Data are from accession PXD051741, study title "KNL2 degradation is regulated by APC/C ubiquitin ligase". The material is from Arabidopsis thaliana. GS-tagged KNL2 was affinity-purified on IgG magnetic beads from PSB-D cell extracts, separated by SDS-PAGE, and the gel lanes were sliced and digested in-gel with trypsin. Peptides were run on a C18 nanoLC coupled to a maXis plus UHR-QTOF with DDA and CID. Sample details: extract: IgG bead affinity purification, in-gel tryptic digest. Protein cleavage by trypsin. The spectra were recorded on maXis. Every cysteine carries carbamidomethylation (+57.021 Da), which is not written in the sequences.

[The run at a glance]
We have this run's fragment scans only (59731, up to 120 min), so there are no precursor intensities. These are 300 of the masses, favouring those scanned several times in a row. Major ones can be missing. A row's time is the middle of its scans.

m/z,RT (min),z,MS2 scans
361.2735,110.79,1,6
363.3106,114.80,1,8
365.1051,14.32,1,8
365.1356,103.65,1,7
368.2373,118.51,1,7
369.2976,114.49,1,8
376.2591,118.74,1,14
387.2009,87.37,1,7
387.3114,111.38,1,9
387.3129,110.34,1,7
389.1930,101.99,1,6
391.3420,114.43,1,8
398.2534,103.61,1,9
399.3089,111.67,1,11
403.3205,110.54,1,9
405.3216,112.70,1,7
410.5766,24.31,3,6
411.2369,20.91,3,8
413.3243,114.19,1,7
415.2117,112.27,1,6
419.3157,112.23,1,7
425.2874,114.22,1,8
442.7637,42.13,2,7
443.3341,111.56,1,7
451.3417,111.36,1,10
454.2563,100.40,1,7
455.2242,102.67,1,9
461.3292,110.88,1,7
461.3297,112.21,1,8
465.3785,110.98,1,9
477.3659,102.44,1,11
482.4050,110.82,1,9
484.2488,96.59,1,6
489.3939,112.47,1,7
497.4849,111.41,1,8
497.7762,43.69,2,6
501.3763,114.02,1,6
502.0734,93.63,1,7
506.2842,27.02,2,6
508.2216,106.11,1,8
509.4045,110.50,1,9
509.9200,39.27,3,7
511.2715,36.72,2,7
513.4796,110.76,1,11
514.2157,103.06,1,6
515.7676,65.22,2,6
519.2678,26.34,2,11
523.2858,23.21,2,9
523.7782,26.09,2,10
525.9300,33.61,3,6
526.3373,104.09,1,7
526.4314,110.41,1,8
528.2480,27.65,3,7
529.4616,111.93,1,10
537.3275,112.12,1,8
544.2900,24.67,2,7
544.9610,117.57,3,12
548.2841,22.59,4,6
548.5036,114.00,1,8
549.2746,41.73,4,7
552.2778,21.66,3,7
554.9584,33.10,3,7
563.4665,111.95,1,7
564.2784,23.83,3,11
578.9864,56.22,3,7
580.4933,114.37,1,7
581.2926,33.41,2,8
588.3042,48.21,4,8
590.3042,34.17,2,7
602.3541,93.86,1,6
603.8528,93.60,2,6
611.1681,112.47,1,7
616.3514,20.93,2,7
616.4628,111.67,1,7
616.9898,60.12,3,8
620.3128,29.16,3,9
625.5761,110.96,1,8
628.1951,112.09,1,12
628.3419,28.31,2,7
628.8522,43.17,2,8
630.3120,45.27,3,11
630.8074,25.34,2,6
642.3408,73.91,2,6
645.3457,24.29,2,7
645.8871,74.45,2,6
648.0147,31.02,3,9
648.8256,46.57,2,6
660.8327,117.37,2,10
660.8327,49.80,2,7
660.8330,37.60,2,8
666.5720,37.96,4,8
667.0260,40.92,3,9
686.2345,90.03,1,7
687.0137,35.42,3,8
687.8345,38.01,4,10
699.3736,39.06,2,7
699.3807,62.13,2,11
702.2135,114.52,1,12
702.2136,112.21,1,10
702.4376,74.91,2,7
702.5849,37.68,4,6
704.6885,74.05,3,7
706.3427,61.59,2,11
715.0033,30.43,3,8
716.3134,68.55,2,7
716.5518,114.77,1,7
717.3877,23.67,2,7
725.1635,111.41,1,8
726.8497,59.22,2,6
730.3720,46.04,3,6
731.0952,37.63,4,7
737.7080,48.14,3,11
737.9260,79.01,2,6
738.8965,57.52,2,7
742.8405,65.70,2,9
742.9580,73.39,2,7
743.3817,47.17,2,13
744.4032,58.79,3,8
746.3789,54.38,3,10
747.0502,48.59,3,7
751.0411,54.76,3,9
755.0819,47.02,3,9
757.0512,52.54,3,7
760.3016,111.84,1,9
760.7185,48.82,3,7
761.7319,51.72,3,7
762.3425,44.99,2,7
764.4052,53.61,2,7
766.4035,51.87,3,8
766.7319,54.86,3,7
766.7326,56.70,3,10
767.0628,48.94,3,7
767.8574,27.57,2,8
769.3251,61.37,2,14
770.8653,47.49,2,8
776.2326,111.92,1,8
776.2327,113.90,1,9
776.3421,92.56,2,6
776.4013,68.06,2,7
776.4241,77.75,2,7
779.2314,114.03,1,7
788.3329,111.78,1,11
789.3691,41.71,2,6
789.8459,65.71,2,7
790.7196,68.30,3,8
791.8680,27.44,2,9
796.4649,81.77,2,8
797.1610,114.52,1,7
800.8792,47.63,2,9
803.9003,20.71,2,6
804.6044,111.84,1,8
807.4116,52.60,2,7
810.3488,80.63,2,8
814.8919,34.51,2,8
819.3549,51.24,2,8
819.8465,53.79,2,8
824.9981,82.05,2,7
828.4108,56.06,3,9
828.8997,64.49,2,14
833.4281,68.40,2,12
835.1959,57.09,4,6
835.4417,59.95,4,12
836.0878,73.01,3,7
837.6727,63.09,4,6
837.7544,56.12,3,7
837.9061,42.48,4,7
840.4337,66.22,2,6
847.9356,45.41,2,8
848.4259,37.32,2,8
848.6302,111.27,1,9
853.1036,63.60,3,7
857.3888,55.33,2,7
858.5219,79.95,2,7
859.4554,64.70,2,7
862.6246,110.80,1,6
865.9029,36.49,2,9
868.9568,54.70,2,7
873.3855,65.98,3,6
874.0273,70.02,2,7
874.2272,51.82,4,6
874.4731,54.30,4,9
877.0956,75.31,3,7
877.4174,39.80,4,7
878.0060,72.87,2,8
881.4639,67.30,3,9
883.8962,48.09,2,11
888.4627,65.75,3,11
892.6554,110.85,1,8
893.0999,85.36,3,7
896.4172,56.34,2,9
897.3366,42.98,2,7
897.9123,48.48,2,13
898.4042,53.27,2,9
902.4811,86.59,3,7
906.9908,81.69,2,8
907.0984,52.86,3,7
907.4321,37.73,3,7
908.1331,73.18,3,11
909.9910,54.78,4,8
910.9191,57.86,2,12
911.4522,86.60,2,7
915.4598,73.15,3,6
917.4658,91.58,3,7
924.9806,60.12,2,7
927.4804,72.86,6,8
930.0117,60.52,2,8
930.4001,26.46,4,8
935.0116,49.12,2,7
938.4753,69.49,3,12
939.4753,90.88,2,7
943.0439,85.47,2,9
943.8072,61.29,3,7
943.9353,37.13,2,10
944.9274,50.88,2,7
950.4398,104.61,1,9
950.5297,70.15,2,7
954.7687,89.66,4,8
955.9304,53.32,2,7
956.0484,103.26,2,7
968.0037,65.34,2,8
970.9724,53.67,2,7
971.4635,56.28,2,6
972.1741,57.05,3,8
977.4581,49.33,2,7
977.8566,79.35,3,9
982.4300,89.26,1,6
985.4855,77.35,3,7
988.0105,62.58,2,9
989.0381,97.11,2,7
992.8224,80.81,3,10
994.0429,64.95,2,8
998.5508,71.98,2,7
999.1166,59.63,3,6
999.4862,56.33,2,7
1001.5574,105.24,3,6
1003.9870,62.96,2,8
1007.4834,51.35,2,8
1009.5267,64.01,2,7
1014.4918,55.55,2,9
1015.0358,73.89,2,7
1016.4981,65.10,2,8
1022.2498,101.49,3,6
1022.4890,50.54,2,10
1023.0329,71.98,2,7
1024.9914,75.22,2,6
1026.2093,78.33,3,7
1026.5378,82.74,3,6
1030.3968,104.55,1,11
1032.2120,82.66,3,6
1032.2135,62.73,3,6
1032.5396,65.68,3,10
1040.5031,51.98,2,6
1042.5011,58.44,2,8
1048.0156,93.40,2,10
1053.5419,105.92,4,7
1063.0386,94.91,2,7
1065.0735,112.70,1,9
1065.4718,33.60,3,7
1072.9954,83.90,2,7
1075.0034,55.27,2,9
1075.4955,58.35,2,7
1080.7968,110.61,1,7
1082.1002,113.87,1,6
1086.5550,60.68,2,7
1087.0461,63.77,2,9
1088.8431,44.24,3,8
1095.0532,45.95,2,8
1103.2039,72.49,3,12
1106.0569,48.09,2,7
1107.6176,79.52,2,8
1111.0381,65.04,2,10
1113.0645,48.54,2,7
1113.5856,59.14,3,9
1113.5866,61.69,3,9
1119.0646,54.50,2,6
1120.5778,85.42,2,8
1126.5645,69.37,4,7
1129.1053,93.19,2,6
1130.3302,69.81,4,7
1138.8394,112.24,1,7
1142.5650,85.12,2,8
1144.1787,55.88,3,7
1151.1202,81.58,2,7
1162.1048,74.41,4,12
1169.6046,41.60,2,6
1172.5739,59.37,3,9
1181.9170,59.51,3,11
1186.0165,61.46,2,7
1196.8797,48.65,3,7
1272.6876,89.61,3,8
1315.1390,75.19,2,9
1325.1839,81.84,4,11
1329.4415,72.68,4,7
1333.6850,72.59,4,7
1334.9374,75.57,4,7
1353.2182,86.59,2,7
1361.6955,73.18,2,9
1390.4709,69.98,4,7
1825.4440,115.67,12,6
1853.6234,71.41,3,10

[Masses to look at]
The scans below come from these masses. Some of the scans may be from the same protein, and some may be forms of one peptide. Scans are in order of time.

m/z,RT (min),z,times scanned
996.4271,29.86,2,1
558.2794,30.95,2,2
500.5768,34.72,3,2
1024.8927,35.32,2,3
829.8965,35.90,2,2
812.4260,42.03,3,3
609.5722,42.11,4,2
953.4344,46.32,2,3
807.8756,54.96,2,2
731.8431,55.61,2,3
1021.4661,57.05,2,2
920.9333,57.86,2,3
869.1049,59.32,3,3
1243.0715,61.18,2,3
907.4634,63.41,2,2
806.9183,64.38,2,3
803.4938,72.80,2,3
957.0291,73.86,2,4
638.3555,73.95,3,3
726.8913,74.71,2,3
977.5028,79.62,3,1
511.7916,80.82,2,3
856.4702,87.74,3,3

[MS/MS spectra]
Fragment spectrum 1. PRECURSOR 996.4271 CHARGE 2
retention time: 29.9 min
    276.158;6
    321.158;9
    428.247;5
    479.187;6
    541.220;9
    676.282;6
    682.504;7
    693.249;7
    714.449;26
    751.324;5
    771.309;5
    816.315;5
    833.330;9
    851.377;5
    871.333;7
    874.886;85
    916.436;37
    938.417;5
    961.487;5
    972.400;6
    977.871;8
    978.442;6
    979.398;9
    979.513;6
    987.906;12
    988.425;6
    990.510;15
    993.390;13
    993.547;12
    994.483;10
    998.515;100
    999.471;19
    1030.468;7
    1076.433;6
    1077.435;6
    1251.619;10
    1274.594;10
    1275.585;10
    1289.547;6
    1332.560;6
Call: NEPAEYEENPDSLNNEK [0.90]
Labelled peaks:
y2	276.158
b5	541.220
b7-NH3	816.315
b7	833.330
y15 2+	874.886
y8	916.436
prec-NH3 2+	987.906
y9	1030.468
b9	1076.433
b9 13C	1077.435

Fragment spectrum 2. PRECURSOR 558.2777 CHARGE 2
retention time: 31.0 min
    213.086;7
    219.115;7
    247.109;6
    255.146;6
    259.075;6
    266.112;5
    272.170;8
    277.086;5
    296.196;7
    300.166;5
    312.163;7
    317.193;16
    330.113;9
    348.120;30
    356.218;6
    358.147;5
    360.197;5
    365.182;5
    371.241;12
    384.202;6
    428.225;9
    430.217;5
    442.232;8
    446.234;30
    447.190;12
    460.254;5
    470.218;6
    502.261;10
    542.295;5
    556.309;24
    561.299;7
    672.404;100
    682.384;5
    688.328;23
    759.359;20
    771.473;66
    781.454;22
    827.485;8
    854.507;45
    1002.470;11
Call: IGWAGETEPR [0.90]
Labelled peaks:
y2-NH3	255.146
y2	272.170
b4	428.225
y4	502.261
y6	688.328
y7	759.359
y9	1002.470

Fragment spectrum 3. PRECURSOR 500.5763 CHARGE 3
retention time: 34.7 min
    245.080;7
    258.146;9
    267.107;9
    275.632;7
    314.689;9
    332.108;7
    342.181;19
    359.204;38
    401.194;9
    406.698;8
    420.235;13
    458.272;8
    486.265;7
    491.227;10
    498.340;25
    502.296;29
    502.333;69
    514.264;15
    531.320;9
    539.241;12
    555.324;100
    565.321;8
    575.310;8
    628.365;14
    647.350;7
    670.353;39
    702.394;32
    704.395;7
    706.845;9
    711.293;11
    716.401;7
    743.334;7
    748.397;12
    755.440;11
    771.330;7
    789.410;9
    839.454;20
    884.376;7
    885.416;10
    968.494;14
Call: SSDEIEHFPVPSR [0.99]
Labelled peaks:
internal-SDE	332.108
y3-NH3	342.181
y3	359.204
y7 2+	420.235
y4	458.272
y5	555.324
y6	702.394
y12 2+	706.845
y7	839.454
y8	968.494

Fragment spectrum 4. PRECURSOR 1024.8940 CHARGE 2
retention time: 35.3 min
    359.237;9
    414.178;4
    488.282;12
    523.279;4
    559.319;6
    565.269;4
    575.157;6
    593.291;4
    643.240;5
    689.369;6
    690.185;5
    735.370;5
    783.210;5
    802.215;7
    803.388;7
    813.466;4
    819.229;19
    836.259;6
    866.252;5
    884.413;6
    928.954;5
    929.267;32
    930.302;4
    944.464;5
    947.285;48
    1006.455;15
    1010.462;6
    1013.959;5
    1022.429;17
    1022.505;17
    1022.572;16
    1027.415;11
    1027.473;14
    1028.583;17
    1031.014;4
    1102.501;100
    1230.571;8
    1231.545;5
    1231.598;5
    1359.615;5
Call: DNDDDDEQPDSDEAELAR [0.90]
Labelled peaks:
y3	359.237
y4	488.282
y5	559.319
b5	575.157
b6	690.185
y7	803.388
b7	819.229
b8-H2O	929.267
b8	947.285
y10	1102.501

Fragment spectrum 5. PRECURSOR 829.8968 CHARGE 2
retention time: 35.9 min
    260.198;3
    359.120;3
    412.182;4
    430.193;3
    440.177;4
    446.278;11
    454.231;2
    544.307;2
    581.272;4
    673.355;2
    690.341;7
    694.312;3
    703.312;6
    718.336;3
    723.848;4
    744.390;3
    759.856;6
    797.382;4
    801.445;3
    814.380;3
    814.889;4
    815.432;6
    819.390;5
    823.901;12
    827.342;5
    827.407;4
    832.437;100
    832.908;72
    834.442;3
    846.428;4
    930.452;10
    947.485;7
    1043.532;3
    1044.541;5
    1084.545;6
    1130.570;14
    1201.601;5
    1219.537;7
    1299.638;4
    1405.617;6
Call: EGGDVASLDAAEAQTPK [0.90]
Labelled peaks:
b4	359.120
b5-H2O	440.177
y5	544.307
y6	673.355
y7	744.390
y8	815.432
y9	930.452
y10	1043.532
y11	1130.570
y12	1201.601

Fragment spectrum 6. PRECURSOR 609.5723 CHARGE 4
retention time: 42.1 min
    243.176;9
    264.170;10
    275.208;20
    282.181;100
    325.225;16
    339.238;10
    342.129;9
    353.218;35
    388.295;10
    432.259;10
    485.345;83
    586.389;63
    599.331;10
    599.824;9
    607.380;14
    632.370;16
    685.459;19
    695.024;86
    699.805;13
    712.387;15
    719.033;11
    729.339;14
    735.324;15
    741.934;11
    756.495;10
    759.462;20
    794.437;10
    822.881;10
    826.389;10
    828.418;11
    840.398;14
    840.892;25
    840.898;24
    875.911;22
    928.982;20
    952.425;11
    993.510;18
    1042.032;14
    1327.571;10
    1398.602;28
Call: APLAPEDEELLRDDDAVTPIKK [0.99]
Labelled peaks:
y4 2+	243.176
b3-H2O	264.170
y2	275.208
b3	282.181
a4	325.225
internal-PIK	339.238
internal-PED	342.129
b4	353.218
y3	388.295
b5-H2O	432.259
y4	485.345
y5	586.389
y6	685.459
y18 3+	695.024
y7	756.495
b15 2+	840.398
b15 2+ 13C	840.898
b16 2+	875.911
y16 2+	928.982
b9	952.425
y17 2+	993.510
y18 2+	1042.032

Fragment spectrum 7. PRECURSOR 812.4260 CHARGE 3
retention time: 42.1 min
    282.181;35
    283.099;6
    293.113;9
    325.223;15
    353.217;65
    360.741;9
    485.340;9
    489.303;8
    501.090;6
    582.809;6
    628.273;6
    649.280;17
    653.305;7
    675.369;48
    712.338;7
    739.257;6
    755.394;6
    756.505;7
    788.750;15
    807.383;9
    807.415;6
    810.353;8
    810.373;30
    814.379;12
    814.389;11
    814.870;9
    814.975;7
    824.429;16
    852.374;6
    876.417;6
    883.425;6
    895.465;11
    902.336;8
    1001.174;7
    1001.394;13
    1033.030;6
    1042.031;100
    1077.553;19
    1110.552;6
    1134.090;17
Same neutral mass as scan 6, at another charge and at about the same time. Recurring here: that scan's b3, b4, y4, y7 and y18 2+.
Call: APLAPEDEELLRDDDAVTPIKK [0.60]
Labelled peaks:
b3	282.181
a4	325.223
b4	353.217
y4	485.340
y7	756.505
y21 3+	788.750
y18-H2O 2+	1033.030
y18 2+	1042.031
y19 2+	1077.553
y20 2+	1134.090

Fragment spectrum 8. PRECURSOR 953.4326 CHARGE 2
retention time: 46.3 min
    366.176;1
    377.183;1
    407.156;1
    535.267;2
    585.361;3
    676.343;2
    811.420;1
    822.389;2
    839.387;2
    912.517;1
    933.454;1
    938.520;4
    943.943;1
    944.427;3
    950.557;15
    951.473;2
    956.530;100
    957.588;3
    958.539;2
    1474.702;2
Call: DIHDENEEISYTWVR [0.60]
Labelled peaks:
b3	366.176
y6	811.420
y13 2+	839.387
prec-H2O 2+	944.427

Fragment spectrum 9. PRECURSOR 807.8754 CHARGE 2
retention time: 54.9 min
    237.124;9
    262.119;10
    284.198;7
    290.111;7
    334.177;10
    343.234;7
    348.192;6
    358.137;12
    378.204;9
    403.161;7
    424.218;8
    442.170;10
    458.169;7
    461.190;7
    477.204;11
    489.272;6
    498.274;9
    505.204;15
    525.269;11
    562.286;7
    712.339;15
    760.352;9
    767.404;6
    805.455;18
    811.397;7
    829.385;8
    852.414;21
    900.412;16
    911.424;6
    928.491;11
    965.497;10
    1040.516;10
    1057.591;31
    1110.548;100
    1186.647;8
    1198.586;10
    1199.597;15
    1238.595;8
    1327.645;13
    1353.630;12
Call: NFDGAPIADSEFFGK [0.90]
Labelled peaks:
b2	262.119
y3-NH3	334.177
y4	498.274
b5	505.204
y8	900.412
y10	1110.548
y12	1238.595
y13	1353.630

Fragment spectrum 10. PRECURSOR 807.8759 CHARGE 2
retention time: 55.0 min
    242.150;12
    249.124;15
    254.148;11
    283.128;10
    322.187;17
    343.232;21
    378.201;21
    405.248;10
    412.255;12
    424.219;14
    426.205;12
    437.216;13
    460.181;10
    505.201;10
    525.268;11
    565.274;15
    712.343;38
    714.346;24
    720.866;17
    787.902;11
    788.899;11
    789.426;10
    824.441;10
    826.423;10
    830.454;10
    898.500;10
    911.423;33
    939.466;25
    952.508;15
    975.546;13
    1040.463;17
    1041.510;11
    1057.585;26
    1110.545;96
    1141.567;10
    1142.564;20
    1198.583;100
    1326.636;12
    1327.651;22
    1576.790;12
Call: NFDGAPIADSEFFGK [0.60]
Labelled peaks:
b5	505.201
y6	714.346
y10	1110.545

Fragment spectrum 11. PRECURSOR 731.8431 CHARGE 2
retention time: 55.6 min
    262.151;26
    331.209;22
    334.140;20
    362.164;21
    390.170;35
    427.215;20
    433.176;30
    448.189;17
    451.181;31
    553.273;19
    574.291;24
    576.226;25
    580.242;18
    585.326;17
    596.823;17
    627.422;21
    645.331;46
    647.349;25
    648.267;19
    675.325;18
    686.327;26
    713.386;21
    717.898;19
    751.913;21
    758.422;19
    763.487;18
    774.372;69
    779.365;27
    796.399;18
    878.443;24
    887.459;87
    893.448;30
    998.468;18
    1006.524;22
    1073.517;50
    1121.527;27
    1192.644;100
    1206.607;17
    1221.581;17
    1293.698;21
Call: [Acetyl]-AEFGELEAQDGVR [0.99]
Labelled peaks:
y3	331.209
internal-EFG	334.140
b3	390.170
y5	574.291
b5	576.226
y6	645.331
y12 2+	675.325
y7	774.372
y8	887.459
y10	1073.517

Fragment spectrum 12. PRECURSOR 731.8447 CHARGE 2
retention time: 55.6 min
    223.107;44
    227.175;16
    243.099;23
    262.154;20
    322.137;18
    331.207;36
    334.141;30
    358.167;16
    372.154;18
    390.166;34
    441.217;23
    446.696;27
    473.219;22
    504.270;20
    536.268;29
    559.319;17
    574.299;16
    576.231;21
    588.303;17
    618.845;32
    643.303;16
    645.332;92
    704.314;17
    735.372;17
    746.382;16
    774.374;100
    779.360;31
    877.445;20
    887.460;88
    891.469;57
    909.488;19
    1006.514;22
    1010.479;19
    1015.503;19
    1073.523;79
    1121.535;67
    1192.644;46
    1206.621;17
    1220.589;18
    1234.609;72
Same precursor as scan 11 and at about the same time. Shared peaks include scan 11's b3, b5, y3, y5, y6, y7, y8 and y10.
Call: [Acetyl]-AEFGELEAQDGVR [0.99]
Labelled peaks:
b2	243.099
y3	331.207
internal-EFG	334.141
b3-H2O	372.154
b3	390.166
y5	574.299
b5	576.231
y6	645.332
y7	774.374
y8	887.460
y10	1073.523
y11	1220.589

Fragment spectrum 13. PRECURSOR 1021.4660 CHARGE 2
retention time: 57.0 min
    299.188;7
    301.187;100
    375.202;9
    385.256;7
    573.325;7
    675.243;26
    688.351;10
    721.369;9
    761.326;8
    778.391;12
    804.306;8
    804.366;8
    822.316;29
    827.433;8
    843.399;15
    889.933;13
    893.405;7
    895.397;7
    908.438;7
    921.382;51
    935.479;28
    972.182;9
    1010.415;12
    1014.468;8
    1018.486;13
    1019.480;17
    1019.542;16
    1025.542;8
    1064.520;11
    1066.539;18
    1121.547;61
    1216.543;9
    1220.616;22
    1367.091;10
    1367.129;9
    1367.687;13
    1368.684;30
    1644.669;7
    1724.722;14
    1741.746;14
Call: TDDDDIFVGEGVDYTVPGK [0.90]
Labelled peaks:
y3	301.187
b6	675.243
b7-H2O	804.306
b7	822.316
b8	921.382
y9	935.479
y10	1064.520
y11	1121.547
y12	1220.616
y13	1367.687
b16	1741.746

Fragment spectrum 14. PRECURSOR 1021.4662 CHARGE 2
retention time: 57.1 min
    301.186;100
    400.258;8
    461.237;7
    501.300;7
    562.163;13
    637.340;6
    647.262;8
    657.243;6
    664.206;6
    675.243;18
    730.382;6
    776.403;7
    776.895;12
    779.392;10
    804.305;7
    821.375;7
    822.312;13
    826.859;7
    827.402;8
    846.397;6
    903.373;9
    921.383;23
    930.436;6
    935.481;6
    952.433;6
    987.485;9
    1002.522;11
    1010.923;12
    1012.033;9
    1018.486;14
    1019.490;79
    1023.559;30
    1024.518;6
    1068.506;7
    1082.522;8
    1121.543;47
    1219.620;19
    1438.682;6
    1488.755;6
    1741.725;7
Same precursor as scan 13 and at about the same time. Shared peaks include scan 13's b6, b7, b8, b16, y3, y9 and y11.
Call: TDDDDIFVGEGVDYTVPGK [0.99]
Labelled peaks:
y3	301.186
y4	400.258
internal-YTVP	461.237
y5	501.300
b5	562.163
b6-H2O	657.243
b6	675.243
y7	779.392
b7-H2O	804.305
b7	822.312
b8-H2O	903.373
b8	921.383
y9	935.481
y11	1121.543
b16	1741.725

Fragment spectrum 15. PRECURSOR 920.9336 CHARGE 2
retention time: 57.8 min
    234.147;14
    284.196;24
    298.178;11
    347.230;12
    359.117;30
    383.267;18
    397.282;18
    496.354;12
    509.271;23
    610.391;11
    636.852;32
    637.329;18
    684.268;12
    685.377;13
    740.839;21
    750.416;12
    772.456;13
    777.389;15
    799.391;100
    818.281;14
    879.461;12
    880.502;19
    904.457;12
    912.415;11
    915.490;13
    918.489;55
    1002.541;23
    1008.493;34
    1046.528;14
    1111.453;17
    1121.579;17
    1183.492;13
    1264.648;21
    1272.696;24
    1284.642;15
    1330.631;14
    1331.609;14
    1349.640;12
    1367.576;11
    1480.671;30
Call: ENPESYLEELQAQYK [0.99]
Labelled peaks:
y4	509.271
y5	637.329
y6	750.416
y13 2+	799.391
y7	879.461
prec-NH3 2+	912.415
y8	1008.493
y9	1121.579
y10	1284.642

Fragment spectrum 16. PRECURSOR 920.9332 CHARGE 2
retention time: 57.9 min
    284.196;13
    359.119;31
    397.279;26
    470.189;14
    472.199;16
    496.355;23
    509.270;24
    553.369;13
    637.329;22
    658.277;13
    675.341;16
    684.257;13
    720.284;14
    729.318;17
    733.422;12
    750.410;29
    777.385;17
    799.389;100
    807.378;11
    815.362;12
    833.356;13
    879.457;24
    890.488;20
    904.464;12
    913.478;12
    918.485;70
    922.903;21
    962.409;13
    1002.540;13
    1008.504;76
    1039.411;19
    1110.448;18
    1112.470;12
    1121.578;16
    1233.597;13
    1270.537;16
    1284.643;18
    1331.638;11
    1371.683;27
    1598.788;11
The same precursor as scan 15 and at about the same time. The peaks in common include that scan's y4, y5, y6, y7, y8, y9, y10 and y13 2+.
Call: ENPESYLEELQAQYK [0.99]
Labelled peaks:
b4	470.189
y4	509.270
y5	637.329
b6	720.284
y6	750.410
y13 2+	799.389
b7-H2O	815.362
b7	833.356
y7	879.457
b8	962.409
y8	1008.504
y9	1121.578
y10	1284.643
y11	1371.683

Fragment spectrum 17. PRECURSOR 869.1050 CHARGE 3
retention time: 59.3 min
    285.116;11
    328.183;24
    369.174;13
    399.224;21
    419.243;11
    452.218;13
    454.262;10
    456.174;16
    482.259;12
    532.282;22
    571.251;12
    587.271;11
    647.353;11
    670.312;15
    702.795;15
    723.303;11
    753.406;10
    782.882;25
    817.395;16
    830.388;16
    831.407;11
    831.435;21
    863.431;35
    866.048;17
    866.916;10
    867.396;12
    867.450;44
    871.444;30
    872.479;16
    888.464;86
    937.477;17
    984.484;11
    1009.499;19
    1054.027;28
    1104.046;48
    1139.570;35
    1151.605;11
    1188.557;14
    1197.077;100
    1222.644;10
Call: VLDATSNEPWGPHGSLLADLAQASR [0.90]
Labelled peaks:
b3	328.183
b4	399.224
b5-H2O	482.259
y5	532.282
b8	830.388
b16 2+	831.407
y8	831.435
prec-NH3 3+	863.431
y17 2+	888.464
y21 2+	1104.046
y22 2+	1139.570
y23-NH3 2+	1188.557
y23 2+	1197.077

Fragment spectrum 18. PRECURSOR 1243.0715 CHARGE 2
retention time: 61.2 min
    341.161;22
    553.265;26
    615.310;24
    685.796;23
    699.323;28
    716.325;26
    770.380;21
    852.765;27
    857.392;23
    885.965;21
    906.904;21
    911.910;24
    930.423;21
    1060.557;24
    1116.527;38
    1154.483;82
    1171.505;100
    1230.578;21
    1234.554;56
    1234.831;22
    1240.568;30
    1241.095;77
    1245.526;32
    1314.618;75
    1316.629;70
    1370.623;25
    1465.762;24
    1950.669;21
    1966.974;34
Call: QVDQVEEDDIPTFLSDTGYASR [0.60]
Labelled peaks:
y5	553.265
b6	699.323
y10	1116.527
b10-NH3	1154.483
b10	1171.505
prec-NH3 2+	1234.554
y12	1314.618

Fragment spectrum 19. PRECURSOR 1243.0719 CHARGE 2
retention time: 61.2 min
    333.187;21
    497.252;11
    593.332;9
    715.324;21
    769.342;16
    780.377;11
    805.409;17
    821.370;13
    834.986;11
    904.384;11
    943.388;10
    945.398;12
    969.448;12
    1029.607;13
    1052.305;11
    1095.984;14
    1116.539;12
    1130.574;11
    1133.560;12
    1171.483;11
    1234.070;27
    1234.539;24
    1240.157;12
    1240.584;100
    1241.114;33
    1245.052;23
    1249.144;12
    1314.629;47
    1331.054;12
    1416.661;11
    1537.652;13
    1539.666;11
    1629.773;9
Call: QVDQVEEDDIPTFLSDTGYASR [0.90]
Labelled peaks:
y3	333.187
y7	769.342
b8	943.388
y9	969.448
y10	1116.539
prec-H2O 2+	1234.070
prec-NH3 2+	1234.539
y12	1314.629
b14	1629.773

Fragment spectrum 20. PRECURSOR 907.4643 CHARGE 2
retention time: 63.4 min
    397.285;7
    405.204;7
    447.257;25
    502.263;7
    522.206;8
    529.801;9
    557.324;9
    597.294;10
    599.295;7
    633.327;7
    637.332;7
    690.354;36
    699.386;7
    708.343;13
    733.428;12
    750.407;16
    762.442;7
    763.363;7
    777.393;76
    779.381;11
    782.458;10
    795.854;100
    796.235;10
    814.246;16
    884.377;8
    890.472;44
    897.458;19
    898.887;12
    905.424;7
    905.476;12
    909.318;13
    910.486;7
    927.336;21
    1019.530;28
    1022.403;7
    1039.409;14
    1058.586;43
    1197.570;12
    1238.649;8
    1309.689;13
Call: GASAFAANLNFLGNAFTK [0.60]
Labelled peaks:
y6	637.332
y7	750.407
y11	1238.649
y12	1309.689

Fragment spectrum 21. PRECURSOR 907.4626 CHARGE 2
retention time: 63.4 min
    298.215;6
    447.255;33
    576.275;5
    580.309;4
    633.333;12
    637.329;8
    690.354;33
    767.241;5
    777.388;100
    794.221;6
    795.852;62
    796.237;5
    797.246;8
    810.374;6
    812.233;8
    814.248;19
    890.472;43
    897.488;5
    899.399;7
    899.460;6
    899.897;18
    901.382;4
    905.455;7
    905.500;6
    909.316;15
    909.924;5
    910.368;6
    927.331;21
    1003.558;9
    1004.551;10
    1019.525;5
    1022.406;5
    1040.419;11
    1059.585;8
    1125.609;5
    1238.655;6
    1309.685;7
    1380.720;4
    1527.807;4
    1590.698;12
Call: GASAFAANLNFLGNAFTK [0.90]
Labelled peaks:
b7	576.275
y5	580.309
y6	637.329
y8	897.488
y11	1238.655
y12	1309.685
y13	1380.720
y14	1527.807

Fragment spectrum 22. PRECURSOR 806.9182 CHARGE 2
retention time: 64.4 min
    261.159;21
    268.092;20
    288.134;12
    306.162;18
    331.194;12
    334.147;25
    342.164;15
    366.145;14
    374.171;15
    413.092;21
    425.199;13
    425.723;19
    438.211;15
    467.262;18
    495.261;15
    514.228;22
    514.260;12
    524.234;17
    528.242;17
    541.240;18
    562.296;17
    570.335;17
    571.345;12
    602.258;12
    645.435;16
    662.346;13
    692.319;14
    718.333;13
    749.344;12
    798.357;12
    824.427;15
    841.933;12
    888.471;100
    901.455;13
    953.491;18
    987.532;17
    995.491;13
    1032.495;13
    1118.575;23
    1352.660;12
Call: FLAYMVPSLDELSK [0.90]
Labelled peaks:
b2	261.159
internal-AYM	366.145
a4	467.262
b4	495.261
y8	888.471
y9	987.532
y10	1118.575
y12	1352.660

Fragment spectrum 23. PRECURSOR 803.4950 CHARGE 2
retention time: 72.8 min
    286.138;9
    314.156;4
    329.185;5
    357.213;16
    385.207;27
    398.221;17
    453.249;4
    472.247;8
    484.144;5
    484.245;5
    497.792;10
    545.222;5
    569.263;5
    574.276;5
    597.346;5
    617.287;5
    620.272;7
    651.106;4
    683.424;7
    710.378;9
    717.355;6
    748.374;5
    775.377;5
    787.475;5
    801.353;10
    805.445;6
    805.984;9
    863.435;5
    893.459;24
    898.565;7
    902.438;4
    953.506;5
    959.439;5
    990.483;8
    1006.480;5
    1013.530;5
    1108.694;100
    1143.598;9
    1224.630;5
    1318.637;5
Call: AVDVIPLLTPIVLDK [0.90]
Labelled peaks:
b3	286.138
y3-H2O	357.213
b4	385.207
y8	898.565
y10	1108.694

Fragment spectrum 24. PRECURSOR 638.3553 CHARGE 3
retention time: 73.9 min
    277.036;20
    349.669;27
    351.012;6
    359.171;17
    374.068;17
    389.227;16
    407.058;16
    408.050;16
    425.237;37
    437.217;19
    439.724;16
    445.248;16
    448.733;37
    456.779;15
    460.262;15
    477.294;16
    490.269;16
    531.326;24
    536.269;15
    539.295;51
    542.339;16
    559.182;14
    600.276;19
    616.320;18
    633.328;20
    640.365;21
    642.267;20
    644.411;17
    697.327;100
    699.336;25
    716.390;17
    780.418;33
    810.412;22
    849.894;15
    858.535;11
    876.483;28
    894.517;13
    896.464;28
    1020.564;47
Call: NLQPVEVLPLLPYFDR [0.90]
Labelled peaks:
internal-PVEV	425.237
y3	437.217
y4	600.276
y5	697.327
b7	780.418
y6	810.412
b8-NH3	876.483
y8	1020.564

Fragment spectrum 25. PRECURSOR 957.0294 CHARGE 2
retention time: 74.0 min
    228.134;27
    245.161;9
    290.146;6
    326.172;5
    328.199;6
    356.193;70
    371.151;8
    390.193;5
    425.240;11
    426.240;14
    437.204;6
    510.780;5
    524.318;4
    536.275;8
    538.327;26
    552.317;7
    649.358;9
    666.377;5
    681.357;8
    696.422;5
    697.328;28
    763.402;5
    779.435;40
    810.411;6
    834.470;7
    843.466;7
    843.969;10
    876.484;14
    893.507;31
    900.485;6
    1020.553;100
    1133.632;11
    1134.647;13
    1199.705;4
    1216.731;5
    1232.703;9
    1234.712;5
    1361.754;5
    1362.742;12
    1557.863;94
Same neutral mass as scan 24, at another charge and at about the same time. Shared peaks include that scan's y5, y6 and y8.
Call: NLQPVEVLPLLPYFDR [0.99]
Labelled peaks:
b2	228.134
y2	290.146
internal-PVE	326.172
a3	328.199
b3	356.193
internal-PVEV	425.240
y8 2+	510.780
a5	524.318
internal-PVEVL	538.327
b5	552.317
b6	681.357
y5	697.328
b7-NH3	763.402
y13 2+	779.435
y6	810.411
y14-H2O 2+	834.470
y14 2+	843.466
y14 2+ 13C	843.969
b8-NH3	876.484
b8	893.507
y8	1020.553
y9	1133.632
b11-NH3	1199.705
b11	1216.731
y10	1232.703
y11	1361.754
y13	1557.863

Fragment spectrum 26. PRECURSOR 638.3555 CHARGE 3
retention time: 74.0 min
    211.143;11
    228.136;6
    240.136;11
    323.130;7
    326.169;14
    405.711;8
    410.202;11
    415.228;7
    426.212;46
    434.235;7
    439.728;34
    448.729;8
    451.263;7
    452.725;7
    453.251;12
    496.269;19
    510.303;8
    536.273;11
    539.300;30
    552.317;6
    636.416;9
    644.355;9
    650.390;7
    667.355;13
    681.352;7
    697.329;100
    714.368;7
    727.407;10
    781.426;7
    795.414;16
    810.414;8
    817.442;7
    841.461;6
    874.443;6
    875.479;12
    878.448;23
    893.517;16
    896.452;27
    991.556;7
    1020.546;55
Same neutral mass as scan 25, in a different charge state and at about the same time. Recurring here: scan 25's b2, b5, b6, b8, y5, y6 and y8.
Call: NLQPVEVLPLLPYFDR [0.90]
Labelled peaks:
b2	228.136
internal-PVE	326.169
y6 2+	405.711
b4	453.251
b5	552.317
b6	681.352
y5	697.329
y6	810.414
b8	893.517
y8	1020.546

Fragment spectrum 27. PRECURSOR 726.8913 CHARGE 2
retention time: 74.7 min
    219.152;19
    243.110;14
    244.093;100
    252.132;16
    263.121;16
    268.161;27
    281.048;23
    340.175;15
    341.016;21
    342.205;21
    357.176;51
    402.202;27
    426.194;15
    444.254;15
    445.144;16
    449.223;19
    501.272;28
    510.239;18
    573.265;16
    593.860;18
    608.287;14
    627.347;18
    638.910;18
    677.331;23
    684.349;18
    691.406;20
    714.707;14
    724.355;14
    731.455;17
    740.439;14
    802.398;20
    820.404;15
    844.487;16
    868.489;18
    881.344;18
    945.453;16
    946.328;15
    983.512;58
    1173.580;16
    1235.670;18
Call: DQLLDQLSFFVK [0.99]
Labelled peaks:
b2	244.093
b3	357.176
y5	627.347
y6	740.439
y7	868.489
y8	983.512

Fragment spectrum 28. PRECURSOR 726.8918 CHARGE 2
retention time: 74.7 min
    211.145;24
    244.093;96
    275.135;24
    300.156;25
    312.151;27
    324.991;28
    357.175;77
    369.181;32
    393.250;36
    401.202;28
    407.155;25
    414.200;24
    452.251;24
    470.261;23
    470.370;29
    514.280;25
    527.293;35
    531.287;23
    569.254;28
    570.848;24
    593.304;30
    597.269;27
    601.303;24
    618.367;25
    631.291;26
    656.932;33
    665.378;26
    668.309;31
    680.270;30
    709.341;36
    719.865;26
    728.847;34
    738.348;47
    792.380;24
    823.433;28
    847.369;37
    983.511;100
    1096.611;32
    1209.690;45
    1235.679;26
The same precursor as scan 27 and at about the same time. The peaks in common include that scan's b2, b3 and y8.
Call: DQLLDQLSFFVK [0.90]
Labelled peaks:
b2	244.093
b3	357.175
y3	393.250
b4-H2O	452.251
b4	470.261
y8	983.511
y9	1096.611
y10	1209.690

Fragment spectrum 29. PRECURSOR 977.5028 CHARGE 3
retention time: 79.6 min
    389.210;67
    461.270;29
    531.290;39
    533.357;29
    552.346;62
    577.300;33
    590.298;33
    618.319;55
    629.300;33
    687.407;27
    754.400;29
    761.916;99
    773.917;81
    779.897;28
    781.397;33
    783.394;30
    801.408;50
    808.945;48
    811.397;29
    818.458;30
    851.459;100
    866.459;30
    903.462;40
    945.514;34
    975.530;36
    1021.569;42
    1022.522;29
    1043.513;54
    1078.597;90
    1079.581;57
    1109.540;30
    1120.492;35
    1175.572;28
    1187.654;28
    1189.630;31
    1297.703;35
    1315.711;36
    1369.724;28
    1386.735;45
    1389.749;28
Call: unassigned

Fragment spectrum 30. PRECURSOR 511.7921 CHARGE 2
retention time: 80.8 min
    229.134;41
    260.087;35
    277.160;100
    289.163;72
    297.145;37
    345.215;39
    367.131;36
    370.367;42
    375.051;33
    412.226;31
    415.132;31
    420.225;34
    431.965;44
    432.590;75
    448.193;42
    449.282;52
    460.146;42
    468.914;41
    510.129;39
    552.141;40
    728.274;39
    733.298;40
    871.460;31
Call: no reliable match

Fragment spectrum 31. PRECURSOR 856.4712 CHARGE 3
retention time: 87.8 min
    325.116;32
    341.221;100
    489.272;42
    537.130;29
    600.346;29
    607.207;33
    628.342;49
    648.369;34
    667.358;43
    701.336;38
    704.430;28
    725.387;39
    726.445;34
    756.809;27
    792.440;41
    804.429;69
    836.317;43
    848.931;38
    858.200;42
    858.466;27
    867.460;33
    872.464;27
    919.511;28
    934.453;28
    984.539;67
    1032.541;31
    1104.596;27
Call: IFVEPDLGIPLDLLDLSVYNPPK [0.90]
Labelled peaks:
y3	341.221
b4	489.272
y14 2+	792.440
y7	804.429
b9	984.539
y9	1032.541
y20 2+	1104.596

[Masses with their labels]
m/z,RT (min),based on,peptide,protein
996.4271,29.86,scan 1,NEPAEYEENPDSLNNEK,ARP5
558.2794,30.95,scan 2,IGWAGETEPR,ARP5
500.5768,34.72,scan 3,SSDEIEHFPVPSR,VIP2
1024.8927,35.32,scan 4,DNDDDDEQPDSDEAELAR,ARP5
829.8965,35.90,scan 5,EGGDVASLDAAEAQTPK,SMU2
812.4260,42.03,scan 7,APLAPEDEELLRDDDAVTPIKK (uncertain),"VIP2, if the peptide is right"
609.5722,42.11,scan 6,APLAPEDEELLRDDDAVTPIKK,VIP2
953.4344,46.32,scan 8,DIHDENEEISYTWVR (uncertain),"VIP2, if the peptide is right"
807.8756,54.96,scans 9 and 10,NFDGAPIADSEFFGK,VIP2
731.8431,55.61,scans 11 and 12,[Acetyl]-AEFGELEAQDGVR,SEC23C
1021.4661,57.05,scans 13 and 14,TDDDDIFVGEGVDYTVPGK,SMU2
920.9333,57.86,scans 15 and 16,ENPESYLEELQAQYK,ARP5
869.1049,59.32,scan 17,VLDATSNEPWGPHGSLLADLAQASR,EPSIN2
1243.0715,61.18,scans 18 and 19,QVDQVEEDDIPTFLSDTGYASR,ARP5
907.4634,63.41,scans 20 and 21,GASAFAANLNFLGNAFTK,ARP5
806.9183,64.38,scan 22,FLAYMVPSLDELSK,VIP2
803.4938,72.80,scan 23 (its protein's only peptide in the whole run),AVDVIPLLTPIVLDK,KAB1 (rests on one peptide)
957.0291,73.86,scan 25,NLQPVEVLPLLPYFDR,VIP2
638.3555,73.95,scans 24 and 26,NLQPVEVLPLLPYFDR,VIP2
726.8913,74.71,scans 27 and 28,DQLLDQLSFFVK,SEC23C
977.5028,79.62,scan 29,not assigned,-
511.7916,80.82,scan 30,not assigned,-
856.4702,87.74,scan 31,IFVEPDLGIPLDLLDLSVYNPPK,VIP2

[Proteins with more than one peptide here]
- Scans 1, 2, 4, 15, 16, 19 and 21: 6 peptides of Actin-related protein 5 (ARP5, Q940Z2). These scans cover residues 33-42, 325-346, 369-385, 444-458, 532-549 and 686-703 of its 724 residues. Scans 18 and 20 may belong here too.
- Scans 3, 6, 9, 22, 24, 25, 26 and 31: 6 peptides of Protein PAF1 homolog (VIP2, F4HQA1). These scans cover residues 239-261, 264-285, 369-384, 393-407, 438-451 and 512-524 of its 589 residues. Scans 7, 8 and 10 may belong here too.
- Scans 5, 13 and 14: 2 peptides of Suppressor of mec-8 and unc-52 protein homolog 2 (SMU2, O48713). These scans cover residues 288-306 and 565-581 of its 585 residues.
- Scans 11, 12, 27 and 28: 2 peptides of Protein transport protein SEC23 C (SEC23C, Q9SIJ7). These scans cover residues 2-14 and 196-207 of its 761 residues.